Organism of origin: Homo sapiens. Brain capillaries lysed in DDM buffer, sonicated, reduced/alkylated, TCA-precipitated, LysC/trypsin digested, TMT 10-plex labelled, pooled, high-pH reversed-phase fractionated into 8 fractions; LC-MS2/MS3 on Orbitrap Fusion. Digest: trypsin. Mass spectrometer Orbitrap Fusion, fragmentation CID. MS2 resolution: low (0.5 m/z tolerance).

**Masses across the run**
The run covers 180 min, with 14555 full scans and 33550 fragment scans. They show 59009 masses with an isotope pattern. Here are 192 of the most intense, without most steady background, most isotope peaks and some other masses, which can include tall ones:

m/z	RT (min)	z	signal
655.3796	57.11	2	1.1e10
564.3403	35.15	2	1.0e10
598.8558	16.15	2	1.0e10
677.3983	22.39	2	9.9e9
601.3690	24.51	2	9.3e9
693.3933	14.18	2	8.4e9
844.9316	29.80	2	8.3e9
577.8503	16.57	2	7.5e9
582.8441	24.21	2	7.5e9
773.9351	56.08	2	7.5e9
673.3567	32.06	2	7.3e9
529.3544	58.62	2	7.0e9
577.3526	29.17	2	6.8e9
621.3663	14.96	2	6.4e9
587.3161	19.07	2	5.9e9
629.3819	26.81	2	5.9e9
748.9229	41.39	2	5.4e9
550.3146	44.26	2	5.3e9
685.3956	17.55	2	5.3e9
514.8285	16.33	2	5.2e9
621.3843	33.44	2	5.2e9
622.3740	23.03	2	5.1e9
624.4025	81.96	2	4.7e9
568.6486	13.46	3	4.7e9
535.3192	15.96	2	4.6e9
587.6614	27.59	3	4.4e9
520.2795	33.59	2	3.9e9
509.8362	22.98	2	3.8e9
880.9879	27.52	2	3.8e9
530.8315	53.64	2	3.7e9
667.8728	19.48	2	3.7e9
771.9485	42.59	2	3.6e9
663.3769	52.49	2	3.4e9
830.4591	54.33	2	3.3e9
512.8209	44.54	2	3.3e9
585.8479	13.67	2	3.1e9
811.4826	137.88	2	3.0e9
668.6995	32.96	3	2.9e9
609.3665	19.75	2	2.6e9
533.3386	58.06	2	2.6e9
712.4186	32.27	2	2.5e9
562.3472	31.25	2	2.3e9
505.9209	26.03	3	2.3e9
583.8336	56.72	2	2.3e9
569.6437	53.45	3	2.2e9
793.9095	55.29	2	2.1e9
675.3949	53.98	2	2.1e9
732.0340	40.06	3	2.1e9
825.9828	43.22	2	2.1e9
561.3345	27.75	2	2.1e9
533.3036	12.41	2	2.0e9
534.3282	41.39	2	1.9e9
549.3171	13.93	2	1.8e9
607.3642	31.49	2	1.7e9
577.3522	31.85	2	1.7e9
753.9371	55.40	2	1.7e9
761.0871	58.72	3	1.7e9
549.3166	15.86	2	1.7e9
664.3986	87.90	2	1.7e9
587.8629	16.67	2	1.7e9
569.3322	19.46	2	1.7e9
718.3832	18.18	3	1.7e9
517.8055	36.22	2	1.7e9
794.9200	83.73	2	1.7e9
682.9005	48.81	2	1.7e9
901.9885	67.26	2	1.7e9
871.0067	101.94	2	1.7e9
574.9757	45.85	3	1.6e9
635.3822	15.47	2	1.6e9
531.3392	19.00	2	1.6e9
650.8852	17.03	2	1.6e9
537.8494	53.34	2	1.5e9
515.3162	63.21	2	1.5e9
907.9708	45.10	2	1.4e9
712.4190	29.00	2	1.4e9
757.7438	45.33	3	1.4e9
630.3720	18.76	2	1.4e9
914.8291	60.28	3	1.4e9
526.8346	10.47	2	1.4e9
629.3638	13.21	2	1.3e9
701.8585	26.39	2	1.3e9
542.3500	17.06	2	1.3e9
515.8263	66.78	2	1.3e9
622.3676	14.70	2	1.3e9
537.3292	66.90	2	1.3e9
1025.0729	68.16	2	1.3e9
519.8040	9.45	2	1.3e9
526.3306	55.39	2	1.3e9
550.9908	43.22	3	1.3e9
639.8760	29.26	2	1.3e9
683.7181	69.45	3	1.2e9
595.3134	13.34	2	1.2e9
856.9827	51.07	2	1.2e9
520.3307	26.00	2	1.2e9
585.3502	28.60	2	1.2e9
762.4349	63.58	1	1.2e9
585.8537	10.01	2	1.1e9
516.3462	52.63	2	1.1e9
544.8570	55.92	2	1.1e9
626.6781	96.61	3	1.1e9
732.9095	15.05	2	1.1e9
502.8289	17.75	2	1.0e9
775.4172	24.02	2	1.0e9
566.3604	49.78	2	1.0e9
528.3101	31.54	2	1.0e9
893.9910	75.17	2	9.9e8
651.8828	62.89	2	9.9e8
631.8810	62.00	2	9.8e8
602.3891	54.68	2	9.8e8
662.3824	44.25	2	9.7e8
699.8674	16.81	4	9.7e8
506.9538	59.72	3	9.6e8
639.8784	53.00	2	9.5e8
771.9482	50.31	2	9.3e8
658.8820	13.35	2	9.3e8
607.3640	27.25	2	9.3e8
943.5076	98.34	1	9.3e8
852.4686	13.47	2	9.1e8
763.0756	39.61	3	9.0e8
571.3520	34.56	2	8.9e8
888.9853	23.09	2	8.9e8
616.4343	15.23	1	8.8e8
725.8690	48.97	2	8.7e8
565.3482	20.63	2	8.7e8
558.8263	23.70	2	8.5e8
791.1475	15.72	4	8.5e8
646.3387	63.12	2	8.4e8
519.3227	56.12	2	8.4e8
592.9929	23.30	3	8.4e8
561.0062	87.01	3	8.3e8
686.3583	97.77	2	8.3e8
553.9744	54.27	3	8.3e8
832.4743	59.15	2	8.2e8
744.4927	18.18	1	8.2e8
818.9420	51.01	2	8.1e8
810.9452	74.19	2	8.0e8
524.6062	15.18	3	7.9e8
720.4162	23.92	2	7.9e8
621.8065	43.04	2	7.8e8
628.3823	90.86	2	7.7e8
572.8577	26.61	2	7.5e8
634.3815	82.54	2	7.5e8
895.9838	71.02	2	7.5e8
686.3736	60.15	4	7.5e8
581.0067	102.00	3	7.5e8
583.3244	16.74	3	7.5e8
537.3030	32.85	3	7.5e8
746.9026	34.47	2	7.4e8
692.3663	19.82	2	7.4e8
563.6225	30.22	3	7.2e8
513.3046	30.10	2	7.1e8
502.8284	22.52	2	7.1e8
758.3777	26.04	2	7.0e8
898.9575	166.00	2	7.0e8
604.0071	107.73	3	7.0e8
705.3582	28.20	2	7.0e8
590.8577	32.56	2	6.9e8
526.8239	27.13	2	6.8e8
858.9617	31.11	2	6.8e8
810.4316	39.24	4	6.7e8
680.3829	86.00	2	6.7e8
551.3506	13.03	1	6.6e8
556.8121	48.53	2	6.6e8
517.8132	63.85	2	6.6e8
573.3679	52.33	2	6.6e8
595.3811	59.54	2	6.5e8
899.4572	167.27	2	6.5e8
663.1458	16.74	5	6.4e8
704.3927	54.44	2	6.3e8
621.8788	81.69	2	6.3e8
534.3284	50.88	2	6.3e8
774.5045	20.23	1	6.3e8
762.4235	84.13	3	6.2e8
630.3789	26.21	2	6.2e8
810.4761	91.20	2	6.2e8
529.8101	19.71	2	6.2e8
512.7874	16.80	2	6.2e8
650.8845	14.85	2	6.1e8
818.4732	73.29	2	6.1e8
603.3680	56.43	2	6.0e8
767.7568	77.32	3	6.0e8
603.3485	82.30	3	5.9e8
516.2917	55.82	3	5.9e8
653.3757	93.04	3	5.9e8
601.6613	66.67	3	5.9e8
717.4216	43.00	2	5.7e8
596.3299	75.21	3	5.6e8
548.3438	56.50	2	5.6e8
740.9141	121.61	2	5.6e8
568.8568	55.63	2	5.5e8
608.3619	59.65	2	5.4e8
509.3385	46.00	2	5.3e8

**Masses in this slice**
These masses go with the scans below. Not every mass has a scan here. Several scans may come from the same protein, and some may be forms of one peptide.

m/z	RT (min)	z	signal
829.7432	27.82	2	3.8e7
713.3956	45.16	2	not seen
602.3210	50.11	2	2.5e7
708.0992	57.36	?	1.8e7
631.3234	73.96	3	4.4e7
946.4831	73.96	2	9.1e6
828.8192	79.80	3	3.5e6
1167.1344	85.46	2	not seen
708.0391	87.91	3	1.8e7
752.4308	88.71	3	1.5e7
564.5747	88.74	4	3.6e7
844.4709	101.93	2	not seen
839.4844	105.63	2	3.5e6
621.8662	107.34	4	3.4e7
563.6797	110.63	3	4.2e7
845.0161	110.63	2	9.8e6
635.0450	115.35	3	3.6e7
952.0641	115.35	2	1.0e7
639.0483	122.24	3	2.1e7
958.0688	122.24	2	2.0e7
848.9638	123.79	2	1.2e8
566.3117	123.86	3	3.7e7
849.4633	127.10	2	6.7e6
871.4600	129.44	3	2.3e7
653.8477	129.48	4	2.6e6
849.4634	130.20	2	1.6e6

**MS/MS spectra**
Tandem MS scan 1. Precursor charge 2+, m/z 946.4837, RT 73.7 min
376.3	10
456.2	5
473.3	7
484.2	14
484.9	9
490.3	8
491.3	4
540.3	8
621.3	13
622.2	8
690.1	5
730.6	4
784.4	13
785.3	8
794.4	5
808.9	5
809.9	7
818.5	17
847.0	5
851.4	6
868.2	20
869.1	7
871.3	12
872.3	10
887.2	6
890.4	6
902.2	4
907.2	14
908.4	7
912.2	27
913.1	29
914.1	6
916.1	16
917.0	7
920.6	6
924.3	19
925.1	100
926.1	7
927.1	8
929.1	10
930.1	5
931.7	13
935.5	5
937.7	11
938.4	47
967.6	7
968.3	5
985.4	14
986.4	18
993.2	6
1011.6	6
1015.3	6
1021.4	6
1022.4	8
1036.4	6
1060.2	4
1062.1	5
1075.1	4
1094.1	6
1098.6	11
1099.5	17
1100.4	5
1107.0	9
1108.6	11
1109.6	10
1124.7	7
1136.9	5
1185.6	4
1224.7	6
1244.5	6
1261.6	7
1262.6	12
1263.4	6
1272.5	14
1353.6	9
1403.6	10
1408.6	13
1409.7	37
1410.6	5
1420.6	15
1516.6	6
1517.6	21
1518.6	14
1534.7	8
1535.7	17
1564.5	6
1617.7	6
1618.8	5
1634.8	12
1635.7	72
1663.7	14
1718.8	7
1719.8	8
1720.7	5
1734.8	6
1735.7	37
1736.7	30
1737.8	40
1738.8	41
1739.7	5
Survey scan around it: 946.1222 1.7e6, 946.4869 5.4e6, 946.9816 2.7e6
Putative peptide: TRPEFYLNSYMNK[TMT6plex]
Confidence: strong
Source protein: Collagen alpha-3(VI) chain (COL6A3, P12111)
Assigned peaks:
938.4 → prec-NH3++
484.2 → b4
907.2 → b7
985.4 → y6
784.4 → y4
1408.6 → y9
621.3 → y3
871.3 → y5
1634.8 → y11
1098.6 → y7
937.7 → prec-H2O++
1108.6 → b9
376.3 → y1
490.3 → y2
785.3 → y4 M+1
473.3 → y2-NH3
1261.6 → y8
1021.4 → b8
1244.5 → y8-NH3
1516.6 → b12
890.4 → b7-NH3
1617.7 → y11-NH3
456.2 → a4
1618.8 → y11-NH3 M+1
794.4 → b6

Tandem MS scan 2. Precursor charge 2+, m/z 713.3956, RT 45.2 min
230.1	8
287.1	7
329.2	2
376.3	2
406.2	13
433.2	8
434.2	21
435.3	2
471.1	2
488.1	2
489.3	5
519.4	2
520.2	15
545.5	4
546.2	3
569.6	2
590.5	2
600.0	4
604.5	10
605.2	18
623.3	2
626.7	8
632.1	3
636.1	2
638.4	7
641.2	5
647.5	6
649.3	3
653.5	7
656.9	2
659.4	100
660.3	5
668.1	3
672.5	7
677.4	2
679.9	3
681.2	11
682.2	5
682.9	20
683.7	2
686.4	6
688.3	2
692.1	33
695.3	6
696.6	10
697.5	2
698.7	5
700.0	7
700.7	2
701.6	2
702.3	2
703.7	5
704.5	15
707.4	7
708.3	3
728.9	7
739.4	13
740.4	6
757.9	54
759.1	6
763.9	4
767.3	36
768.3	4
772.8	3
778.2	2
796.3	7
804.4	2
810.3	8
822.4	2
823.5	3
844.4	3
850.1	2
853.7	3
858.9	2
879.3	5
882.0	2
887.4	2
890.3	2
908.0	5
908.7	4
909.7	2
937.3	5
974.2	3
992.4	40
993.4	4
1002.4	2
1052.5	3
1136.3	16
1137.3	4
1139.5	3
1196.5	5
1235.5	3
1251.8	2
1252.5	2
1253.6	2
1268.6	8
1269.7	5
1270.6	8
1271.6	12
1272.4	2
Putative peptide: [TMT6plex]-GFP[Oxidation]GYP[Oxidation]GP[Oxidation]K[TMT6plex]
Confidence: strong
Source protein: Collagen alpha-3(VI) chain (COL6A3, P12111)
Assigned peaks:
659.4 → y4
992.4 → y7
767.3 → b5
434.2 → b2
704.5 → prec-H2O++
406.2 → a2
739.4 → a5
287.1 → b1
937.3 → b7
660.3 → y4 M+1
489.3 → y2
768.3 → b5 M+1
993.4 → y7 M+1
546.2 → y3
1139.5 → y8
376.3 → y1
435.3 → b2 M+1
822.4 → y5
804.4 → y5-H2O

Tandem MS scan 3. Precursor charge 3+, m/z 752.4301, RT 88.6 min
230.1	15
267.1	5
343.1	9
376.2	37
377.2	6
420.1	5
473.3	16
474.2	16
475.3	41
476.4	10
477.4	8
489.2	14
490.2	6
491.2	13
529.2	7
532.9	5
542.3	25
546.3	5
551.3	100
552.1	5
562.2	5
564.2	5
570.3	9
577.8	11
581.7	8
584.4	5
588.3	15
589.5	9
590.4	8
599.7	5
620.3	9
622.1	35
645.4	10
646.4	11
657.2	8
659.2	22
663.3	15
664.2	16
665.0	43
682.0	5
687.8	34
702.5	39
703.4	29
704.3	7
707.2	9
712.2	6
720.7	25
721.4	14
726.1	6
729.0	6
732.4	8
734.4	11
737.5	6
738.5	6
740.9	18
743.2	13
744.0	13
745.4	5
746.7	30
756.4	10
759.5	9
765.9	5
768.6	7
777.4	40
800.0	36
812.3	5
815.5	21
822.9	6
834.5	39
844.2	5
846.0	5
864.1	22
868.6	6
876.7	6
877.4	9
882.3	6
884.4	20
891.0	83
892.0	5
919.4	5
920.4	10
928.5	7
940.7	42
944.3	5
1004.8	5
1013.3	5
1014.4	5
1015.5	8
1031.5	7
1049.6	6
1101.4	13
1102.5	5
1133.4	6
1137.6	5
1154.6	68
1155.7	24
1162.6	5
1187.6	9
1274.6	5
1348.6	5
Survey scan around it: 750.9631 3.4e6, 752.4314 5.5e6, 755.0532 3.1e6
Putative peptide: FDEHQSK[TMT6plex]PEILNLVK[TMT6plex]
Confidence: very strong
Source protein: Collagen alpha-3(VI) chain (COL6A3, P12111)
Assigned peaks:
551.3 → b7++
891.0 → b13++
1154.6 → y8
665.0 → y13+++
940.7 → b14++
475.3 → y2
777.4 → b11++
702.5 → y4
834.5 → b12++
376.2 → y1
800.0 → y10++
622.1 → y12+++
746.7 → prec-H2O+++
542.3 → b7-H2O++
720.7 → b10++
1155.7 → y8 M+1
864.1 → y11++
815.5 → y5
664.2 → b9++
588.3 → y3
1101.4 → b7
577.8 → y8++
476.4 → y2 M+1
756.4 → y9++
570.3 → y3-H2O or y11-H2O+++
657.2 → b5
529.2 → b4
928.5 → y6
377.2 → y1 M+1
599.7 → b8++
1137.6 → y8-NH3
1102.5 → b7 M+1

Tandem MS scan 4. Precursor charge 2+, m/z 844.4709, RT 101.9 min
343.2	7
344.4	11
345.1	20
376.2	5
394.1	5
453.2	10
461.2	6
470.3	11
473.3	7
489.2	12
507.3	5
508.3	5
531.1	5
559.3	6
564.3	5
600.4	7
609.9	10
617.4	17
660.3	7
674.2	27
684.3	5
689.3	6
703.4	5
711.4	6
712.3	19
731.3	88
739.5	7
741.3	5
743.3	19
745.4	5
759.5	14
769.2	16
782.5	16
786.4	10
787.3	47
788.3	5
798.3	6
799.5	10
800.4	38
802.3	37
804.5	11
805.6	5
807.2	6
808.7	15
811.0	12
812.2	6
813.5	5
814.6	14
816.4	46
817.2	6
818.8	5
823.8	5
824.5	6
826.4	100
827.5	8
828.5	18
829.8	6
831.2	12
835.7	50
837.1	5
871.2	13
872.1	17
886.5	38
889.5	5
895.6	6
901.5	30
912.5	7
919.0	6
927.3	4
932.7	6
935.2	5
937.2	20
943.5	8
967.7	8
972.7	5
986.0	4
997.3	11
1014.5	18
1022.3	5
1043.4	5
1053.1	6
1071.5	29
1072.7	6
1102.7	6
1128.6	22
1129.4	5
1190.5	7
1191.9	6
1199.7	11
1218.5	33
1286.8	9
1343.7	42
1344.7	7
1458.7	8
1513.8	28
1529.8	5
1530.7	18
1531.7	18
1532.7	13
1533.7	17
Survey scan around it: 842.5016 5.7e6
Putative peptide: [TMT6plex]-DGSANLVGQFPVVR
Confidence: very strong
Source protein: Collagen alpha-3(VI) chain (COL6A3, P12111)
Assigned peaks:
835.7 → prec-H2O++
787.3 → b6
1343.7 → y13
886.5 → b7
802.3 → y7
1218.5 → b10
901.5 → y8
1071.5 → b9
1513.8 → b13
674.2 → b5
1128.6 → y10
345.1 → b1
1014.5 → y9
617.4 → y5
489.2 → b3
1199.7 → y11
470.3 → y4
453.2 → y4-NH3
1286.8 → y12
943.5 → b8
1190.5 → a10
1344.7 → y13 M+1
1072.7 → b9 M+1
461.2 → a3
788.3 → b6 M+1
745.4 → y6
1129.4 → y10 M+1

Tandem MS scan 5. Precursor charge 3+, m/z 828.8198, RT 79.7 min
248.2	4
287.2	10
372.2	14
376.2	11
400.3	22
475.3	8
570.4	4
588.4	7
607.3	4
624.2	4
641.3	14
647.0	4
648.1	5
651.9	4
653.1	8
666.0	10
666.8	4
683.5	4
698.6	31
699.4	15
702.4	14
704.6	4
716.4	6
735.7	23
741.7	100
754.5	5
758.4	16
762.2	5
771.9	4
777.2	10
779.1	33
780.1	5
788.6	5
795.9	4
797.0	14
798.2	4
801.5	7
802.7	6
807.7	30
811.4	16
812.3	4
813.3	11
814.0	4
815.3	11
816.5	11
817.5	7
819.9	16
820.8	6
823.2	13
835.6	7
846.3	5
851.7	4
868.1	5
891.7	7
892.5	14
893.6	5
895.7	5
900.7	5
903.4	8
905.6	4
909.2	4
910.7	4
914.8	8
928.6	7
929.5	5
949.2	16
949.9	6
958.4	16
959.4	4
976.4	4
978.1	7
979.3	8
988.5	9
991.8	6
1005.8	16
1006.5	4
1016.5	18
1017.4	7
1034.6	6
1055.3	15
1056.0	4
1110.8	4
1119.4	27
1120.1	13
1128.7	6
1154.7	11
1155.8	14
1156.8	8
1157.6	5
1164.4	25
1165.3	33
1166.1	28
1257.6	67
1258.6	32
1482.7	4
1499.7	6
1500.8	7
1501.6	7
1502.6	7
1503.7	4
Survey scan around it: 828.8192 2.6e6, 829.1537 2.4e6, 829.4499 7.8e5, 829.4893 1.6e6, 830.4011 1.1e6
Relative to scan 3, the neutral mass is about 229.17 Da heavier. Shared peaks include scan 3's y1, y2, y3, y4, y5, y6 and y8. Moved by the same mass, divided by the ion's charge: scan 3's b4 to 758.4, b7++ to 666.0, b9++ to 779.1, b10++ to 835.6, b11++ to 892.5.
Putative peptide: [TMT6plex]-FDEHQSK[TMT6plex]PEILNLVK[TMT6plex]
Confidence: very strong
Source protein: Collagen alpha-3(VI) chain (COL6A3, P12111)
Assigned peaks:
779.1 → b9++
758.4 → b4
949.2 → b12++
1005.8 → b13++
1055.3 → b14++
892.5 → b11++
702.4 → y4
823.2 → prec-H2O+++
376.2 → y1
815.3 → y5
1154.7 → y8
666.0 → b7++
475.3 → y2
588.4 → y3
835.6 → b10++
928.6 → y6
929.5 → y6 M+1
910.7 → y6-H2O

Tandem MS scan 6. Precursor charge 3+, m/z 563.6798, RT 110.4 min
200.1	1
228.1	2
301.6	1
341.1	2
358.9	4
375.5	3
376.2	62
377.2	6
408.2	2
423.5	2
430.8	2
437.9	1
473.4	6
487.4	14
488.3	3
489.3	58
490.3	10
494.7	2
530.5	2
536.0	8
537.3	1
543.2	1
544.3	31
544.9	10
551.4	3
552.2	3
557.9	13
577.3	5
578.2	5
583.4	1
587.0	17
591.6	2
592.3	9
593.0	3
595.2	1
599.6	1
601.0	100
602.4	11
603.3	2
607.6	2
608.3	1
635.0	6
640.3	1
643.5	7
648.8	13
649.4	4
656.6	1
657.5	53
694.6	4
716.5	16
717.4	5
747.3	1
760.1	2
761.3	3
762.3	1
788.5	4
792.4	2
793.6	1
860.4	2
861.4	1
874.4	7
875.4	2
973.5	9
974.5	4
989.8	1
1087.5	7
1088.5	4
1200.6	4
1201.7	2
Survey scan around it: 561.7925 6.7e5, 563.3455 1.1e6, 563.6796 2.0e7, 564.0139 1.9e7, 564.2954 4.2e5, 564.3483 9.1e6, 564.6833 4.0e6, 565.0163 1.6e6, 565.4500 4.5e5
Putative peptide: IGDLHPQIVNLLK[TMT6plex]
Confidence: very strong
Source protein: Collagen alpha-3(VI) chain (COL6A3, P12111)
Assigned peaks:
601.0 → b11++
376.2 → y1
489.3 → y2
657.5 → b12++
544.3 → b10++
716.5 → y4
487.4 → b9++
557.9 → prec-H2O+++
648.8 → b12-H2O++ or b12-NH3++
602.4 → y3
490.3 → y2 M+1
592.3 → b11-NH3++ or b11-H2O++
973.5 → b9
536.0 → b10-NH3++
1087.5 → b10
874.4 → b8
377.2 → y1 M+1
577.3 → y8++
717.4 → y4 M+1
358.9 → y4++
974.5 → b9 M+1
1200.6 → b11
1088.5 → b10 M+1
788.5 → y12++
761.3 → b7
875.4 → b8 M+1
1201.7 → b11 M+1
603.3 → y3 M+1
762.3 → b7 M+1

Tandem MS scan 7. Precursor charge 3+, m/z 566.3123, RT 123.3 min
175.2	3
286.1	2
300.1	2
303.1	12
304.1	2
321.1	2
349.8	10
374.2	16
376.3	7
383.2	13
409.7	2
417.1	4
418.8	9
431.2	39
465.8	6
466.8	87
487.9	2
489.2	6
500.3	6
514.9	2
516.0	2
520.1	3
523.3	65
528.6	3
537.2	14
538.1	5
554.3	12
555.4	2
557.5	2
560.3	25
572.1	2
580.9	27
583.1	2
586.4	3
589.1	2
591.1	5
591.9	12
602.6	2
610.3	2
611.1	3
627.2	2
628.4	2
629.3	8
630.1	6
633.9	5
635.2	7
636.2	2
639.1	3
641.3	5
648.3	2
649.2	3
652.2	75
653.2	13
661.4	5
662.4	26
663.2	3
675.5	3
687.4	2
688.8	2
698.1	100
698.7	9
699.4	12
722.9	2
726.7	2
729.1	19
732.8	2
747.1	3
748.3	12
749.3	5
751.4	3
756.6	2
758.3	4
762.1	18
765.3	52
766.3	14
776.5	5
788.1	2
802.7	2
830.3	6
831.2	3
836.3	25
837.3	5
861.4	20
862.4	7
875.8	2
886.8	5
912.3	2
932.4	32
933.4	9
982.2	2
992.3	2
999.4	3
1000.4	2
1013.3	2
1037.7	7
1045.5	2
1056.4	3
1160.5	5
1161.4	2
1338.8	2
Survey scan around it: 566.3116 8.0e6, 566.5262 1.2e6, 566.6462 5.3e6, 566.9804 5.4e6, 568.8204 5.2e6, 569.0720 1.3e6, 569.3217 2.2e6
Putative peptide: [TMT6plex]-ALNLGYALDYAQR
Confidence: very strong
Source protein: Collagen alpha-3(VI) chain (COL6A3, P12111)
Assigned peaks:
698.1 → b11++
466.8 → b7++
652.2 → y5
523.3 → b8++
765.3 → y6
431.2 → b6++
932.4 → b7
580.9 → b9++
662.4 → b10++
560.3 → prec-H2O+++
836.3 → y7
861.4 → b6
762.1 → b12++
374.2 → y3
537.2 → y4
766.3 → y6 M+1
383.2 → y6++
653.2 → y5 M+1
303.1 → y2
748.3 → y6-NH3
349.8 → b5++
933.4 → b7 M+1
418.8 → y7++
698.7 → y12++
862.4 → b6 M+1
635.2 → y5-NH3
837.3 → y7 M+1
1160.5 → b9
749.3 → y6-NH3 M+1
538.1 → y4 M+1
641.3 → b4
175.2 → y1
999.4 → y8
1056.4 → y9
528.6 → y9++
286.1 → y2-NH3
1000.4 → y8 M+1
1161.4 → b9 M+1
636.2 → y5-NH3 M+1
1045.5 → b8

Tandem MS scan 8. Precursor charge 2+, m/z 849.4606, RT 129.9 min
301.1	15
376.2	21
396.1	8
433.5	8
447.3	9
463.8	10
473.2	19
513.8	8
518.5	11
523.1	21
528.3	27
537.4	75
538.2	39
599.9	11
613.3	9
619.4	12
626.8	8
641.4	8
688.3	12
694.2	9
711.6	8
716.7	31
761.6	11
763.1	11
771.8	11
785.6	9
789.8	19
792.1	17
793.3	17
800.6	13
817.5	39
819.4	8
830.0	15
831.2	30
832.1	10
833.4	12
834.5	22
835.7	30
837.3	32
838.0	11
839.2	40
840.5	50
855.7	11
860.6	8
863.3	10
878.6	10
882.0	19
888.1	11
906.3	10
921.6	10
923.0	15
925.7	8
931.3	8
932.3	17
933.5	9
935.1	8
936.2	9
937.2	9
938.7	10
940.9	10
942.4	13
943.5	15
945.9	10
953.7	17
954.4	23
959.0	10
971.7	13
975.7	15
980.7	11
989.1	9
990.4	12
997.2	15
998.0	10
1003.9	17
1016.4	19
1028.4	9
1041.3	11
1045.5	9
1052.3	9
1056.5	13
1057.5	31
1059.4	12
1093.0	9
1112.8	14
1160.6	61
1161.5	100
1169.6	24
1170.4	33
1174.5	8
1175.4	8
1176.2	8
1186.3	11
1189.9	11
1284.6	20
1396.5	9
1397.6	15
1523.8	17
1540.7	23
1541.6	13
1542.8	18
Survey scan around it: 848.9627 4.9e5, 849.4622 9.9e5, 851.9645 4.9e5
Compared with scan 7, this peptide measures about 0.99 Da heavier. The peaks in common include that scan's b4, b8 and b9.
Putative peptide: [TMT6plex]-ALNLGYALDYAQ[Deamidated]R
Confidence: strong
Source protein: Collagen alpha-3(VI) chain (COL6A3, P12111)
Assigned peaks:
1160.6 → b9
840.5 → prec-H2O++
1170.4 → y10
837.3 → y7
1057.5 → y9
528.3 → b3
1284.6 → y11
1523.8 → b12
301.1 → b1
1397.6 → y12
1045.5 → b8
613.3 → a4
641.4 → b4
819.4 → y7-H2O

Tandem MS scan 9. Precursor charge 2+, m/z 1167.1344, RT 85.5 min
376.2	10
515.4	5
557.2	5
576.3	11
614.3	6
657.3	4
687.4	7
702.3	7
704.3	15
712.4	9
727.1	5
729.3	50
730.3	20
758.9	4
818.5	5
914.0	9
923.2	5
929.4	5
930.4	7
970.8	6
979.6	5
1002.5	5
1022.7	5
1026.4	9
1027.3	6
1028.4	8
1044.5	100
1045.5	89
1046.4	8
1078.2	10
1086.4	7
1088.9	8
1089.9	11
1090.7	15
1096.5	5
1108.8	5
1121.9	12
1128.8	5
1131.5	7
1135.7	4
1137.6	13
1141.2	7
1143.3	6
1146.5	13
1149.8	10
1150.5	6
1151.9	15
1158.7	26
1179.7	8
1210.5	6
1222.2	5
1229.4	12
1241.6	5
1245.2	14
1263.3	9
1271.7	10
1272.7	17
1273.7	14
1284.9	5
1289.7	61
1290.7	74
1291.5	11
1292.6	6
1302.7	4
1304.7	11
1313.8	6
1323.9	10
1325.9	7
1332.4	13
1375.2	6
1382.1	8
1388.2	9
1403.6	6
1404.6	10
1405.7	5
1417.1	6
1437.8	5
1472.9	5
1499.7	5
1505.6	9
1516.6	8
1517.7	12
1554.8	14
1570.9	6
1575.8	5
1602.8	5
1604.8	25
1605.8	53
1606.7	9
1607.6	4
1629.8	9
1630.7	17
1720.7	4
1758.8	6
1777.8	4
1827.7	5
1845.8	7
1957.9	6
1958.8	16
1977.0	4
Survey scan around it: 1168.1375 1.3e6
Putative peptide: [TMT6plex]-GNRGDSIDQC[Carbamidomethyl]ALIQSIK[TMT6plex]
Confidence: very strong
Source protein: Collagen alpha-3(VI) chain (COL6A3, P12111)
Assigned peaks:
1044.5 → b8
1289.7 → y9
729.3 → b5
1604.8 → y12
730.3 → b5 M+1
1272.7 → y9-NH3
704.3 → y4
1273.7 → y9-NH3 M+1
1332.4 → b10
1517.7 → y11
576.3 → y3
376.2 → y1
1404.6 → y10
1271.7 → y9-H2O
1026.4 → b8-H2O
712.4 → b5-NH3
1629.8 → b13
1516.6 → b12
930.4 → y6
687.4 → y4-NH3
1957.9 → b16
614.3 → b4
1758.8 → y14-H2O
1403.6 → b11
929.4 → b7
1827.7 → b15-NH3
557.2 → b3
1405.7 → y10 M+1

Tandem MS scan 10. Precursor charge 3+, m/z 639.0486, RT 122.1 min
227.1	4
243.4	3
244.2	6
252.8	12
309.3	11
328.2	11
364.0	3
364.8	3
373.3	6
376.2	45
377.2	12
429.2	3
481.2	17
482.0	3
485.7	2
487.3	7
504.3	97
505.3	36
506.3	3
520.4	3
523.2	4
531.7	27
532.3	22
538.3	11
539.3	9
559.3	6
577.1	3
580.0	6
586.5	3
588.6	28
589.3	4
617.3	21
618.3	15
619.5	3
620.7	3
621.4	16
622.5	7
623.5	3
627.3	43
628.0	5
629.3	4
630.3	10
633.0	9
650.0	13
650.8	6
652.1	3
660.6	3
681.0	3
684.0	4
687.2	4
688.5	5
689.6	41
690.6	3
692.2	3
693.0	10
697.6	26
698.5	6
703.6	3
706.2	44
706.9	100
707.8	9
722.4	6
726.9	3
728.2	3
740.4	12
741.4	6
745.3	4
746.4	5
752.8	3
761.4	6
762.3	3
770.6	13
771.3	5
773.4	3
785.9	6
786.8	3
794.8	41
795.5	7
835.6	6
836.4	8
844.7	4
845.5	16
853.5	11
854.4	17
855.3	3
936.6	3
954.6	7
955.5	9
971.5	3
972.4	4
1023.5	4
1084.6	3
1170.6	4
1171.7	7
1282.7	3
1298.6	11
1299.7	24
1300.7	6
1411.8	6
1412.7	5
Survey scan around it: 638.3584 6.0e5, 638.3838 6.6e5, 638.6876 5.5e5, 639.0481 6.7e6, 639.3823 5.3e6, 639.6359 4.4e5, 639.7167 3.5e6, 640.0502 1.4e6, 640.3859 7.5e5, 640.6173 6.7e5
Putative peptide: LLTPITTLTSEQIQK[TMT6plex]
Confidence: very strong
Source protein: Collagen alpha-3(VI) chain (COL6A3, P12111)
Assigned peaks:
504.3 → y2
376.2 → y1
706.2 → b13++
689.6 → y10++
794.8 → y12++
505.3 → y2 M+1
588.6 → y8++
531.7 → y7++
697.6 → b13-H2O++
617.3 → y3
481.2 → y6++
621.4 → b6-H2O
770.6 → b14++
650.0 → b12++
252.8 → y2++
377.2 → y1 M+1
740.4 → b7
309.3 → y3++
1298.6 → b12
538.3 → b5
853.5 → b8
328.2 → b3
630.3 → y9-NH3++ or y9-H2O++
633.0 → prec-H2O+++
622.5 → b6-H2O M+1
954.6 → b9
741.4 → b7 M+1
1411.8 → b13
1412.7 → b13 M+1
1170.6 → b11
745.3 → y4
227.1 → b2
520.4 → b5-H2O

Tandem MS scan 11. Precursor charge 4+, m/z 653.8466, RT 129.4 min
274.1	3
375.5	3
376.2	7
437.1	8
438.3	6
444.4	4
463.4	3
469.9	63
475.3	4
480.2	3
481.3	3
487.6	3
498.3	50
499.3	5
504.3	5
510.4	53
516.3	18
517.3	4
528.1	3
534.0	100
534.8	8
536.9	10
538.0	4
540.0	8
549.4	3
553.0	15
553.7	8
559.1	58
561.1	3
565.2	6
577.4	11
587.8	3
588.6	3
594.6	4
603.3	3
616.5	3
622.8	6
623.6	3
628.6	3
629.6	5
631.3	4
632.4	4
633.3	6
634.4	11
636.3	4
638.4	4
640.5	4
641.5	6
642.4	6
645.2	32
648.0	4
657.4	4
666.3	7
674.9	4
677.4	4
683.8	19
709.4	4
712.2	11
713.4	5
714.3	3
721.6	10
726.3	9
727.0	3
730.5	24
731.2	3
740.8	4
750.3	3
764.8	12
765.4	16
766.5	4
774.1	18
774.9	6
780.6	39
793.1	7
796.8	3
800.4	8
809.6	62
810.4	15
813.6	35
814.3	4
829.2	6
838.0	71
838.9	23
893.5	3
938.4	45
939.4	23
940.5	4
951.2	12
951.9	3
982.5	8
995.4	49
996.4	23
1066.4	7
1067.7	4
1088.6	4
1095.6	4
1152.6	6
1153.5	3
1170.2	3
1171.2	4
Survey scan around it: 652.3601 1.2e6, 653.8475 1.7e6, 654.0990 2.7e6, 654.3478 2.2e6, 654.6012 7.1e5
Putative peptide: [TMT6plex]-RDVVFLIDGSQSAGPEFQYVR
Confidence: very strong
Source protein: Collagen alpha-3(VI) chain (COL6A3, P12111)
Assigned peaks:
534.0 → y9++
838.0 → b14++
469.9 → y7++
809.6 → b13++
498.3 → y8++
995.4 → y8
938.4 → y7
730.5 → b11++
996.4 → y8 M+1
939.4 → y7 M+1
774.1 → b12++
951.2 → b16++
577.4 → y10++
712.2 → y5
536.9 → b7++
721.6 → b11-H2O++
800.4 → b13-H2O++
437.1 → y3
1066.4 → y9
565.2 → y4
274.1 → y2

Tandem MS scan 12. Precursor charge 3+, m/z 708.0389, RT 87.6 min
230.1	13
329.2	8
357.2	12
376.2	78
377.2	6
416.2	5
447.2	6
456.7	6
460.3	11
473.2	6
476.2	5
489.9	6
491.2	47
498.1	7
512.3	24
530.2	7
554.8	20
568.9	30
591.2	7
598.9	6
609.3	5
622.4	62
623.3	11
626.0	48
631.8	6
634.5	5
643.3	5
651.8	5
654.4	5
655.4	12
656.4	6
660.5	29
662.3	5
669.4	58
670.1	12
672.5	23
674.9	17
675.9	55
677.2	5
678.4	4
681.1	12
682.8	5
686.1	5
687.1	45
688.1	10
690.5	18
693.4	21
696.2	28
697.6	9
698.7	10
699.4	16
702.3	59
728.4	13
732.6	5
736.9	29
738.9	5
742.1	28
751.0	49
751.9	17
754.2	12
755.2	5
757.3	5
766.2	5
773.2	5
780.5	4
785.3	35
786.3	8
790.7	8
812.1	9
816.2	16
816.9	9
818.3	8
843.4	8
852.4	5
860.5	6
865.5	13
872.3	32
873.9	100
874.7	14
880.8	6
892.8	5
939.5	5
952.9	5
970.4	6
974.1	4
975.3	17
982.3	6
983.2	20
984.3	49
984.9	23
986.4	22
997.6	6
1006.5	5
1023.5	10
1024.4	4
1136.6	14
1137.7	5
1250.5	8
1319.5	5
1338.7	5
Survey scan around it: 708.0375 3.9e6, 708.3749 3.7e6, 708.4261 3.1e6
Putative peptide: [TMT6plex]-TRPEFYLNSYMN[Deamidated]K[TMT6plex]
Confidence: very strong
Source protein: Collagen alpha-3(VI) chain (COL6A3, P12111)
Assigned peaks:
873.9 → b12++
376.2 → y1
622.4 → y3
702.3 → prec-H2O+++
669.4 → b9++
751.0 → b10++
626.0 → b8++
491.2 → y2
785.3 → y4
872.3 → y5
568.9 → b7++
660.5 → b9-H2O++
742.1 → b10-H2O++
512.3 → b6++
986.4 → y6
816.2 → b11++
1136.6 → b7
357.2 → b4++
623.3 → y3 M+1
1023.5 → b6
1250.5 → b8
818.3 → y11++
786.3 → y4 M+1
843.4 → b5-NH3
860.5 → b5
473.2 → y2-H2O
377.2 → y1 M+1
631.8 → y8++
1006.5 → b6-NH3
1137.7 → b7 M+1
1024.4 → b6 M+1

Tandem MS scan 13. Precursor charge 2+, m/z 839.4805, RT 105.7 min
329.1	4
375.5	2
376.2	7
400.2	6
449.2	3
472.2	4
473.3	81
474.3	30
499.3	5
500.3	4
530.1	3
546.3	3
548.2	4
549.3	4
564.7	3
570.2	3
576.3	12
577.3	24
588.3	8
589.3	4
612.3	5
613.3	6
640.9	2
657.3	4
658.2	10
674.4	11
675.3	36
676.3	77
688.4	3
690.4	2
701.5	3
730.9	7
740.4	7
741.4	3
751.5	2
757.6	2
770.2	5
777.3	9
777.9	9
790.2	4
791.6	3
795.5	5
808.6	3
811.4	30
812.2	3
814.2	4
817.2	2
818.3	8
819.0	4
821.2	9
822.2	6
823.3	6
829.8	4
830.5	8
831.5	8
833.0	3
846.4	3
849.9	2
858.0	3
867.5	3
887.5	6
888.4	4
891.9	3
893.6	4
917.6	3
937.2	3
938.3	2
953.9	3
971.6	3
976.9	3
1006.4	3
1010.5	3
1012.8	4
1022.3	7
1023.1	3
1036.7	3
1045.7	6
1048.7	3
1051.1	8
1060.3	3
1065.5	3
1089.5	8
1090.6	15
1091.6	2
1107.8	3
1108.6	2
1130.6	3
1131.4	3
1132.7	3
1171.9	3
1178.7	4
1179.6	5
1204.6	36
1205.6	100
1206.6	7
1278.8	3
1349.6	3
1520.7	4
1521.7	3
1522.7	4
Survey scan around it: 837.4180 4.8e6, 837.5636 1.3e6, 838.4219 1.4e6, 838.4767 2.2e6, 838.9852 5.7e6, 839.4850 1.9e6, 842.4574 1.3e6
Putative peptide: [TMT6plex]-VAVIQFSDDPK[TMT6plex] selected as M+1
Confidence: weak
Also possible: [TMT6plex]-VAVIQ[Deamidated]FSDDPK[TMT6plex], very weak
The extra dalton could be deamidation or an isotope peak.
Source protein: Collagen alpha-3(VI) chain (COL6A3, P12111), if the peptide is right
Assigned peaks (best match):
473.3 → y2
1204.6 → b9
675.3 → y10++
474.3 → y2 M+1
1089.5 → b8
588.3 → y3
740.4 → b5
376.2 → y1
400.2 → b2
887.5 → b6
499.3 → b3
612.3 → b4
329.1 → b1
888.4 → b6 M+1
1178.7 → y8
741.4 → b5 M+1
1065.5 → y7

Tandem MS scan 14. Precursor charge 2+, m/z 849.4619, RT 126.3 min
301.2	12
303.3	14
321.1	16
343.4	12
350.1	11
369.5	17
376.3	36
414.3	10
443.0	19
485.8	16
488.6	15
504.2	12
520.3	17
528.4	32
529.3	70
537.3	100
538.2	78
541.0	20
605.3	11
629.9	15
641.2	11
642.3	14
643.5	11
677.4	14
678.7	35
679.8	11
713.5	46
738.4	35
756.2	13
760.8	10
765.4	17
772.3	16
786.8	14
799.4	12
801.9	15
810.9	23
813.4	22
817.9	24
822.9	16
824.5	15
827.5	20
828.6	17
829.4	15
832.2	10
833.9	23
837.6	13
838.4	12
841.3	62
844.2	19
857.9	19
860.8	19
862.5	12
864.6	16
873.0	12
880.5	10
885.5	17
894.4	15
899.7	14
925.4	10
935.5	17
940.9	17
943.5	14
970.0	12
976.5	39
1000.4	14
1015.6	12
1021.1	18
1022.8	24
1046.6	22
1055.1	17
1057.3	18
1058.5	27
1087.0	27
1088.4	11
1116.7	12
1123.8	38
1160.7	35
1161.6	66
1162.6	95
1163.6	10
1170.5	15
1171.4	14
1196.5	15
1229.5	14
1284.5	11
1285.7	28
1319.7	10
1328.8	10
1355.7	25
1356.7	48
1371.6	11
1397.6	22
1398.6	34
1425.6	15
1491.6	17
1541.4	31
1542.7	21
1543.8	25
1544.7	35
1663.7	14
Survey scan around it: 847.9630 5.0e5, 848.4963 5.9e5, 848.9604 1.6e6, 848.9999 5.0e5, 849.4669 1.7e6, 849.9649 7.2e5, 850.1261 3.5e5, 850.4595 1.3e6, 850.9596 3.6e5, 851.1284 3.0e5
Putative peptide: [TMT6plex]-ALN[Deamidated]LGYALDYAQR
Confidence: very weak
Source protein: Collagen alpha-3(VI) chain (COL6A3, P12111), if the peptide is right
Assigned peaks:
537.3 → y4
529.3 → b3
1161.6 → b9
841.3 → prec-NH3++
1397.6 → y12
1046.6 → b8
765.4 → y6
642.3 → b4
303.3 → y2
862.5 → b6
301.2 → b1
1284.5 → y11
414.3 → b2

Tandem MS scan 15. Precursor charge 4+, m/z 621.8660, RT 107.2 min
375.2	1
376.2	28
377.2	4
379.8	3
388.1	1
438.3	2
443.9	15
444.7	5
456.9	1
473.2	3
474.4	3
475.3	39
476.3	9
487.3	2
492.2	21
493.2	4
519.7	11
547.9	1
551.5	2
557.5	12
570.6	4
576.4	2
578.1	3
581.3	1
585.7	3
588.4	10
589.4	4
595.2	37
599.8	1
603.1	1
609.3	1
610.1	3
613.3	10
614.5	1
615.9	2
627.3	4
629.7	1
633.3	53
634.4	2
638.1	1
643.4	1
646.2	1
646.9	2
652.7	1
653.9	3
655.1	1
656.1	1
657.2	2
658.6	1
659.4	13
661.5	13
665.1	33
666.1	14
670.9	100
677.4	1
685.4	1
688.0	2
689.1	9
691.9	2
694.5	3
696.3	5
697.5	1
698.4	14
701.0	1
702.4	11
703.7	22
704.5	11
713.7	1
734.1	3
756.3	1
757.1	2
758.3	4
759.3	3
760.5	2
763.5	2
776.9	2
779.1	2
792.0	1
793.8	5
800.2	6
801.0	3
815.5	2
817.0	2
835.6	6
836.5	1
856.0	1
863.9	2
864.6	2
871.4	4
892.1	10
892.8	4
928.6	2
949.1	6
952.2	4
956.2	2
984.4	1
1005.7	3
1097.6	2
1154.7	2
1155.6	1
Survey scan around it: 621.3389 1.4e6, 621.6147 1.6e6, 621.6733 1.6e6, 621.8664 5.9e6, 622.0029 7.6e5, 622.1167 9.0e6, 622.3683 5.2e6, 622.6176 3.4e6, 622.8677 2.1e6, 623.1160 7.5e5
Same neutral mass as scan 5, in a different charge state, but 27 min later. The peaks in common include that scan's b11++, b12++, b13++, y1, y2, y3, y4 and y6.
Putative peptide: [TMT6plex]-FDEHQSK[TMT6plex]PEILNLVK[TMT6plex]
Confidence: very strong
Source protein: Collagen alpha-3(VI) chain (COL6A3, P12111)
Assigned peaks:
670.9 → b13+++
633.3 → b12+++
475.3 → y2
595.2 → b11+++
665.1 → y13+++
376.2 → y1
703.7 → y14+++ or b14+++
492.2 → b2
443.9 → b5++
557.5 → b10+++
702.4 → y4
519.7 → b9+++
588.4 → y3
892.1 → b11++
476.3 → y2 M+1
835.6 → b10++
800.2 → y10++
949.1 → b12++
589.4 → y3 M+1
758.3 → b4
493.2 → b2 M+1
379.8 → b4++
1005.7 → b13++
578.1 → y8++
759.3 → b4 M+1
863.9 → y11++
928.6 → y6

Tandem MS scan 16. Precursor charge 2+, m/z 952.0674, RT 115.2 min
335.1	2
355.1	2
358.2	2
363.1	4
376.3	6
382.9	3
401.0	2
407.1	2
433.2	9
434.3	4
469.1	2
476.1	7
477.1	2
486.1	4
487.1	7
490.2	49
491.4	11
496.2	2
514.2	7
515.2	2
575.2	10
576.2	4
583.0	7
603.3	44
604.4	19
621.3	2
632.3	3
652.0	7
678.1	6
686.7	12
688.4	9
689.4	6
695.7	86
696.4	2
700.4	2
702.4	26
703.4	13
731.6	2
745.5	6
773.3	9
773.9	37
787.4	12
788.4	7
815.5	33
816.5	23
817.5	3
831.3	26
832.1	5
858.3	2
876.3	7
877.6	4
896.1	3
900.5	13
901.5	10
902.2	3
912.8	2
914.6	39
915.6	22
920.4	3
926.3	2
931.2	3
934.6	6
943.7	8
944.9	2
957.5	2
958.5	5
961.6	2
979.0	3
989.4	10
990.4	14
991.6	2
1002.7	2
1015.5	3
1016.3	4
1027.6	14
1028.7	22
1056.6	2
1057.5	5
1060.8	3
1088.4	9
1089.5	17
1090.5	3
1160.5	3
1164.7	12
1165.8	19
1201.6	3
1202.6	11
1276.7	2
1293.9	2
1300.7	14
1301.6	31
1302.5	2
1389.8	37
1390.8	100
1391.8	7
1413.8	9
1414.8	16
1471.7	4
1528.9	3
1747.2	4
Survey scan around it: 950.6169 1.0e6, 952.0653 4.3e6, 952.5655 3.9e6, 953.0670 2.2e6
Putative peptide: IEDGVPQHLVLVLGGK[TMT6plex]
Confidence: very strong
Source protein: Collagen alpha-3(VI) chain (COL6A3, P12111)
Assigned peaks:
695.7 → y11++
490.2 → y3
603.3 → y4
914.6 → y7
1389.8 → y11
773.9 → y13++
815.5 → y6
702.4 → y5
831.3 → y14++
915.6 → y7 M+1
604.4 → y4 M+1
1300.7 → b12
1027.6 → y8
703.4 → y5 M+1
1164.7 → y9
491.4 → y3 M+1
989.4 → b9
433.2 → y2
1413.8 → b13
1088.4 → b10
583.0 → y9++
876.3 → b8
514.2 → b5
376.3 → y1
486.1 → a5
434.3 → y2 M+1
1201.6 → b11
1528.9 → y13-NH3
858.3 → b8-H2O
496.2 → b5-H2O
515.2 → b5 M+1

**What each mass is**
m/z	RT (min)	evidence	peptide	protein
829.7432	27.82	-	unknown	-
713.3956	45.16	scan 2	[TMT6plex]-GFP[Oxidation]GYP[Oxidation]GP[Oxidation]K[TMT6plex]	COL6A3
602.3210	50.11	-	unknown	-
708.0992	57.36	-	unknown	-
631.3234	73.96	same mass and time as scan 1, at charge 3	TRPEFYLNSYMNK[TMT6plex]	COL6A3
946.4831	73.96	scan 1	TRPEFYLNSYMNK[TMT6plex]	COL6A3
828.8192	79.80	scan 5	[TMT6plex]-FDEHQSK[TMT6plex]PEILNLVK[TMT6plex]	COL6A3
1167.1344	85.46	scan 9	[TMT6plex]-GNRGDSIDQC[Carbamidomethyl]ALIQSIK[TMT6plex]	COL6A3
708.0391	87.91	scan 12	[TMT6plex]-TRPEFYLNSYMN[Deamidated]K[TMT6plex]	COL6A3
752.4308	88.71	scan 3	FDEHQSK[TMT6plex]PEILNLVK[TMT6plex]	COL6A3
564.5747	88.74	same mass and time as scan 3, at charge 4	FDEHQSK[TMT6plex]PEILNLVK[TMT6plex]	COL6A3
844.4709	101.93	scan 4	[TMT6plex]-DGSANLVGQFPVVR	COL6A3
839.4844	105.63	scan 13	[TMT6plex]-VAVIQFSDDPK[TMT6plex] selected as M+1 (uncertain)	COL6A3, if the peptide is right
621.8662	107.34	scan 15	[TMT6plex]-FDEHQSK[TMT6plex]PEILNLVK[TMT6plex]	COL6A3
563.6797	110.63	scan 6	IGDLHPQIVNLLK[TMT6plex]	COL6A3
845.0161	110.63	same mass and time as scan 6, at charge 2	IGDLHPQIVNLLK[TMT6plex]	COL6A3
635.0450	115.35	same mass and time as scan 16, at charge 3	IEDGVPQHLVLVLGGK[TMT6plex]	COL6A3
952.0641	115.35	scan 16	IEDGVPQHLVLVLGGK[TMT6plex]	COL6A3
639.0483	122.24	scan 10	LLTPITTLTSEQIQK[TMT6plex]	COL6A3
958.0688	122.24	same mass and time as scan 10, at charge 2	LLTPITTLTSEQIQK[TMT6plex]	COL6A3
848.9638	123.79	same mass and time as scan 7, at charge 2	[TMT6plex]-ALNLGYALDYAQR	COL6A3
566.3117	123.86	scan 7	[TMT6plex]-ALNLGYALDYAQR	COL6A3
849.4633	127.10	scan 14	[TMT6plex]-ALN[Deamidated]LGYALDYAQR (only a guess)	COL6A3, if the peptide is right
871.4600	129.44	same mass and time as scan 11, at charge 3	[TMT6plex]-RDVVFLIDGSQSAGPEFQYVR	COL6A3
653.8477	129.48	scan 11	[TMT6plex]-RDVVFLIDGSQSAGPEFQYVR	COL6A3
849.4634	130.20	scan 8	[TMT6plex]-ALNLGYALDYAQ[Deamidated]R	COL6A3

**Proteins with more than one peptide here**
- Scans 1, 2, 3, 4, 5, 6, 7, 8, 9, 10, 11, 12, 15 and 16: 10 peptides of Collagen alpha-3(VI) chain (COL6A3, P12111). These scans cover residues 843-856, 890-904, 913-925, 1002-1014, 1076-1088, 1232-1252, 1404-1418, 1536-1551, 2314-2322 and 2368-2384 of its 3177 residues. Scans 13 and 14 may belong here too.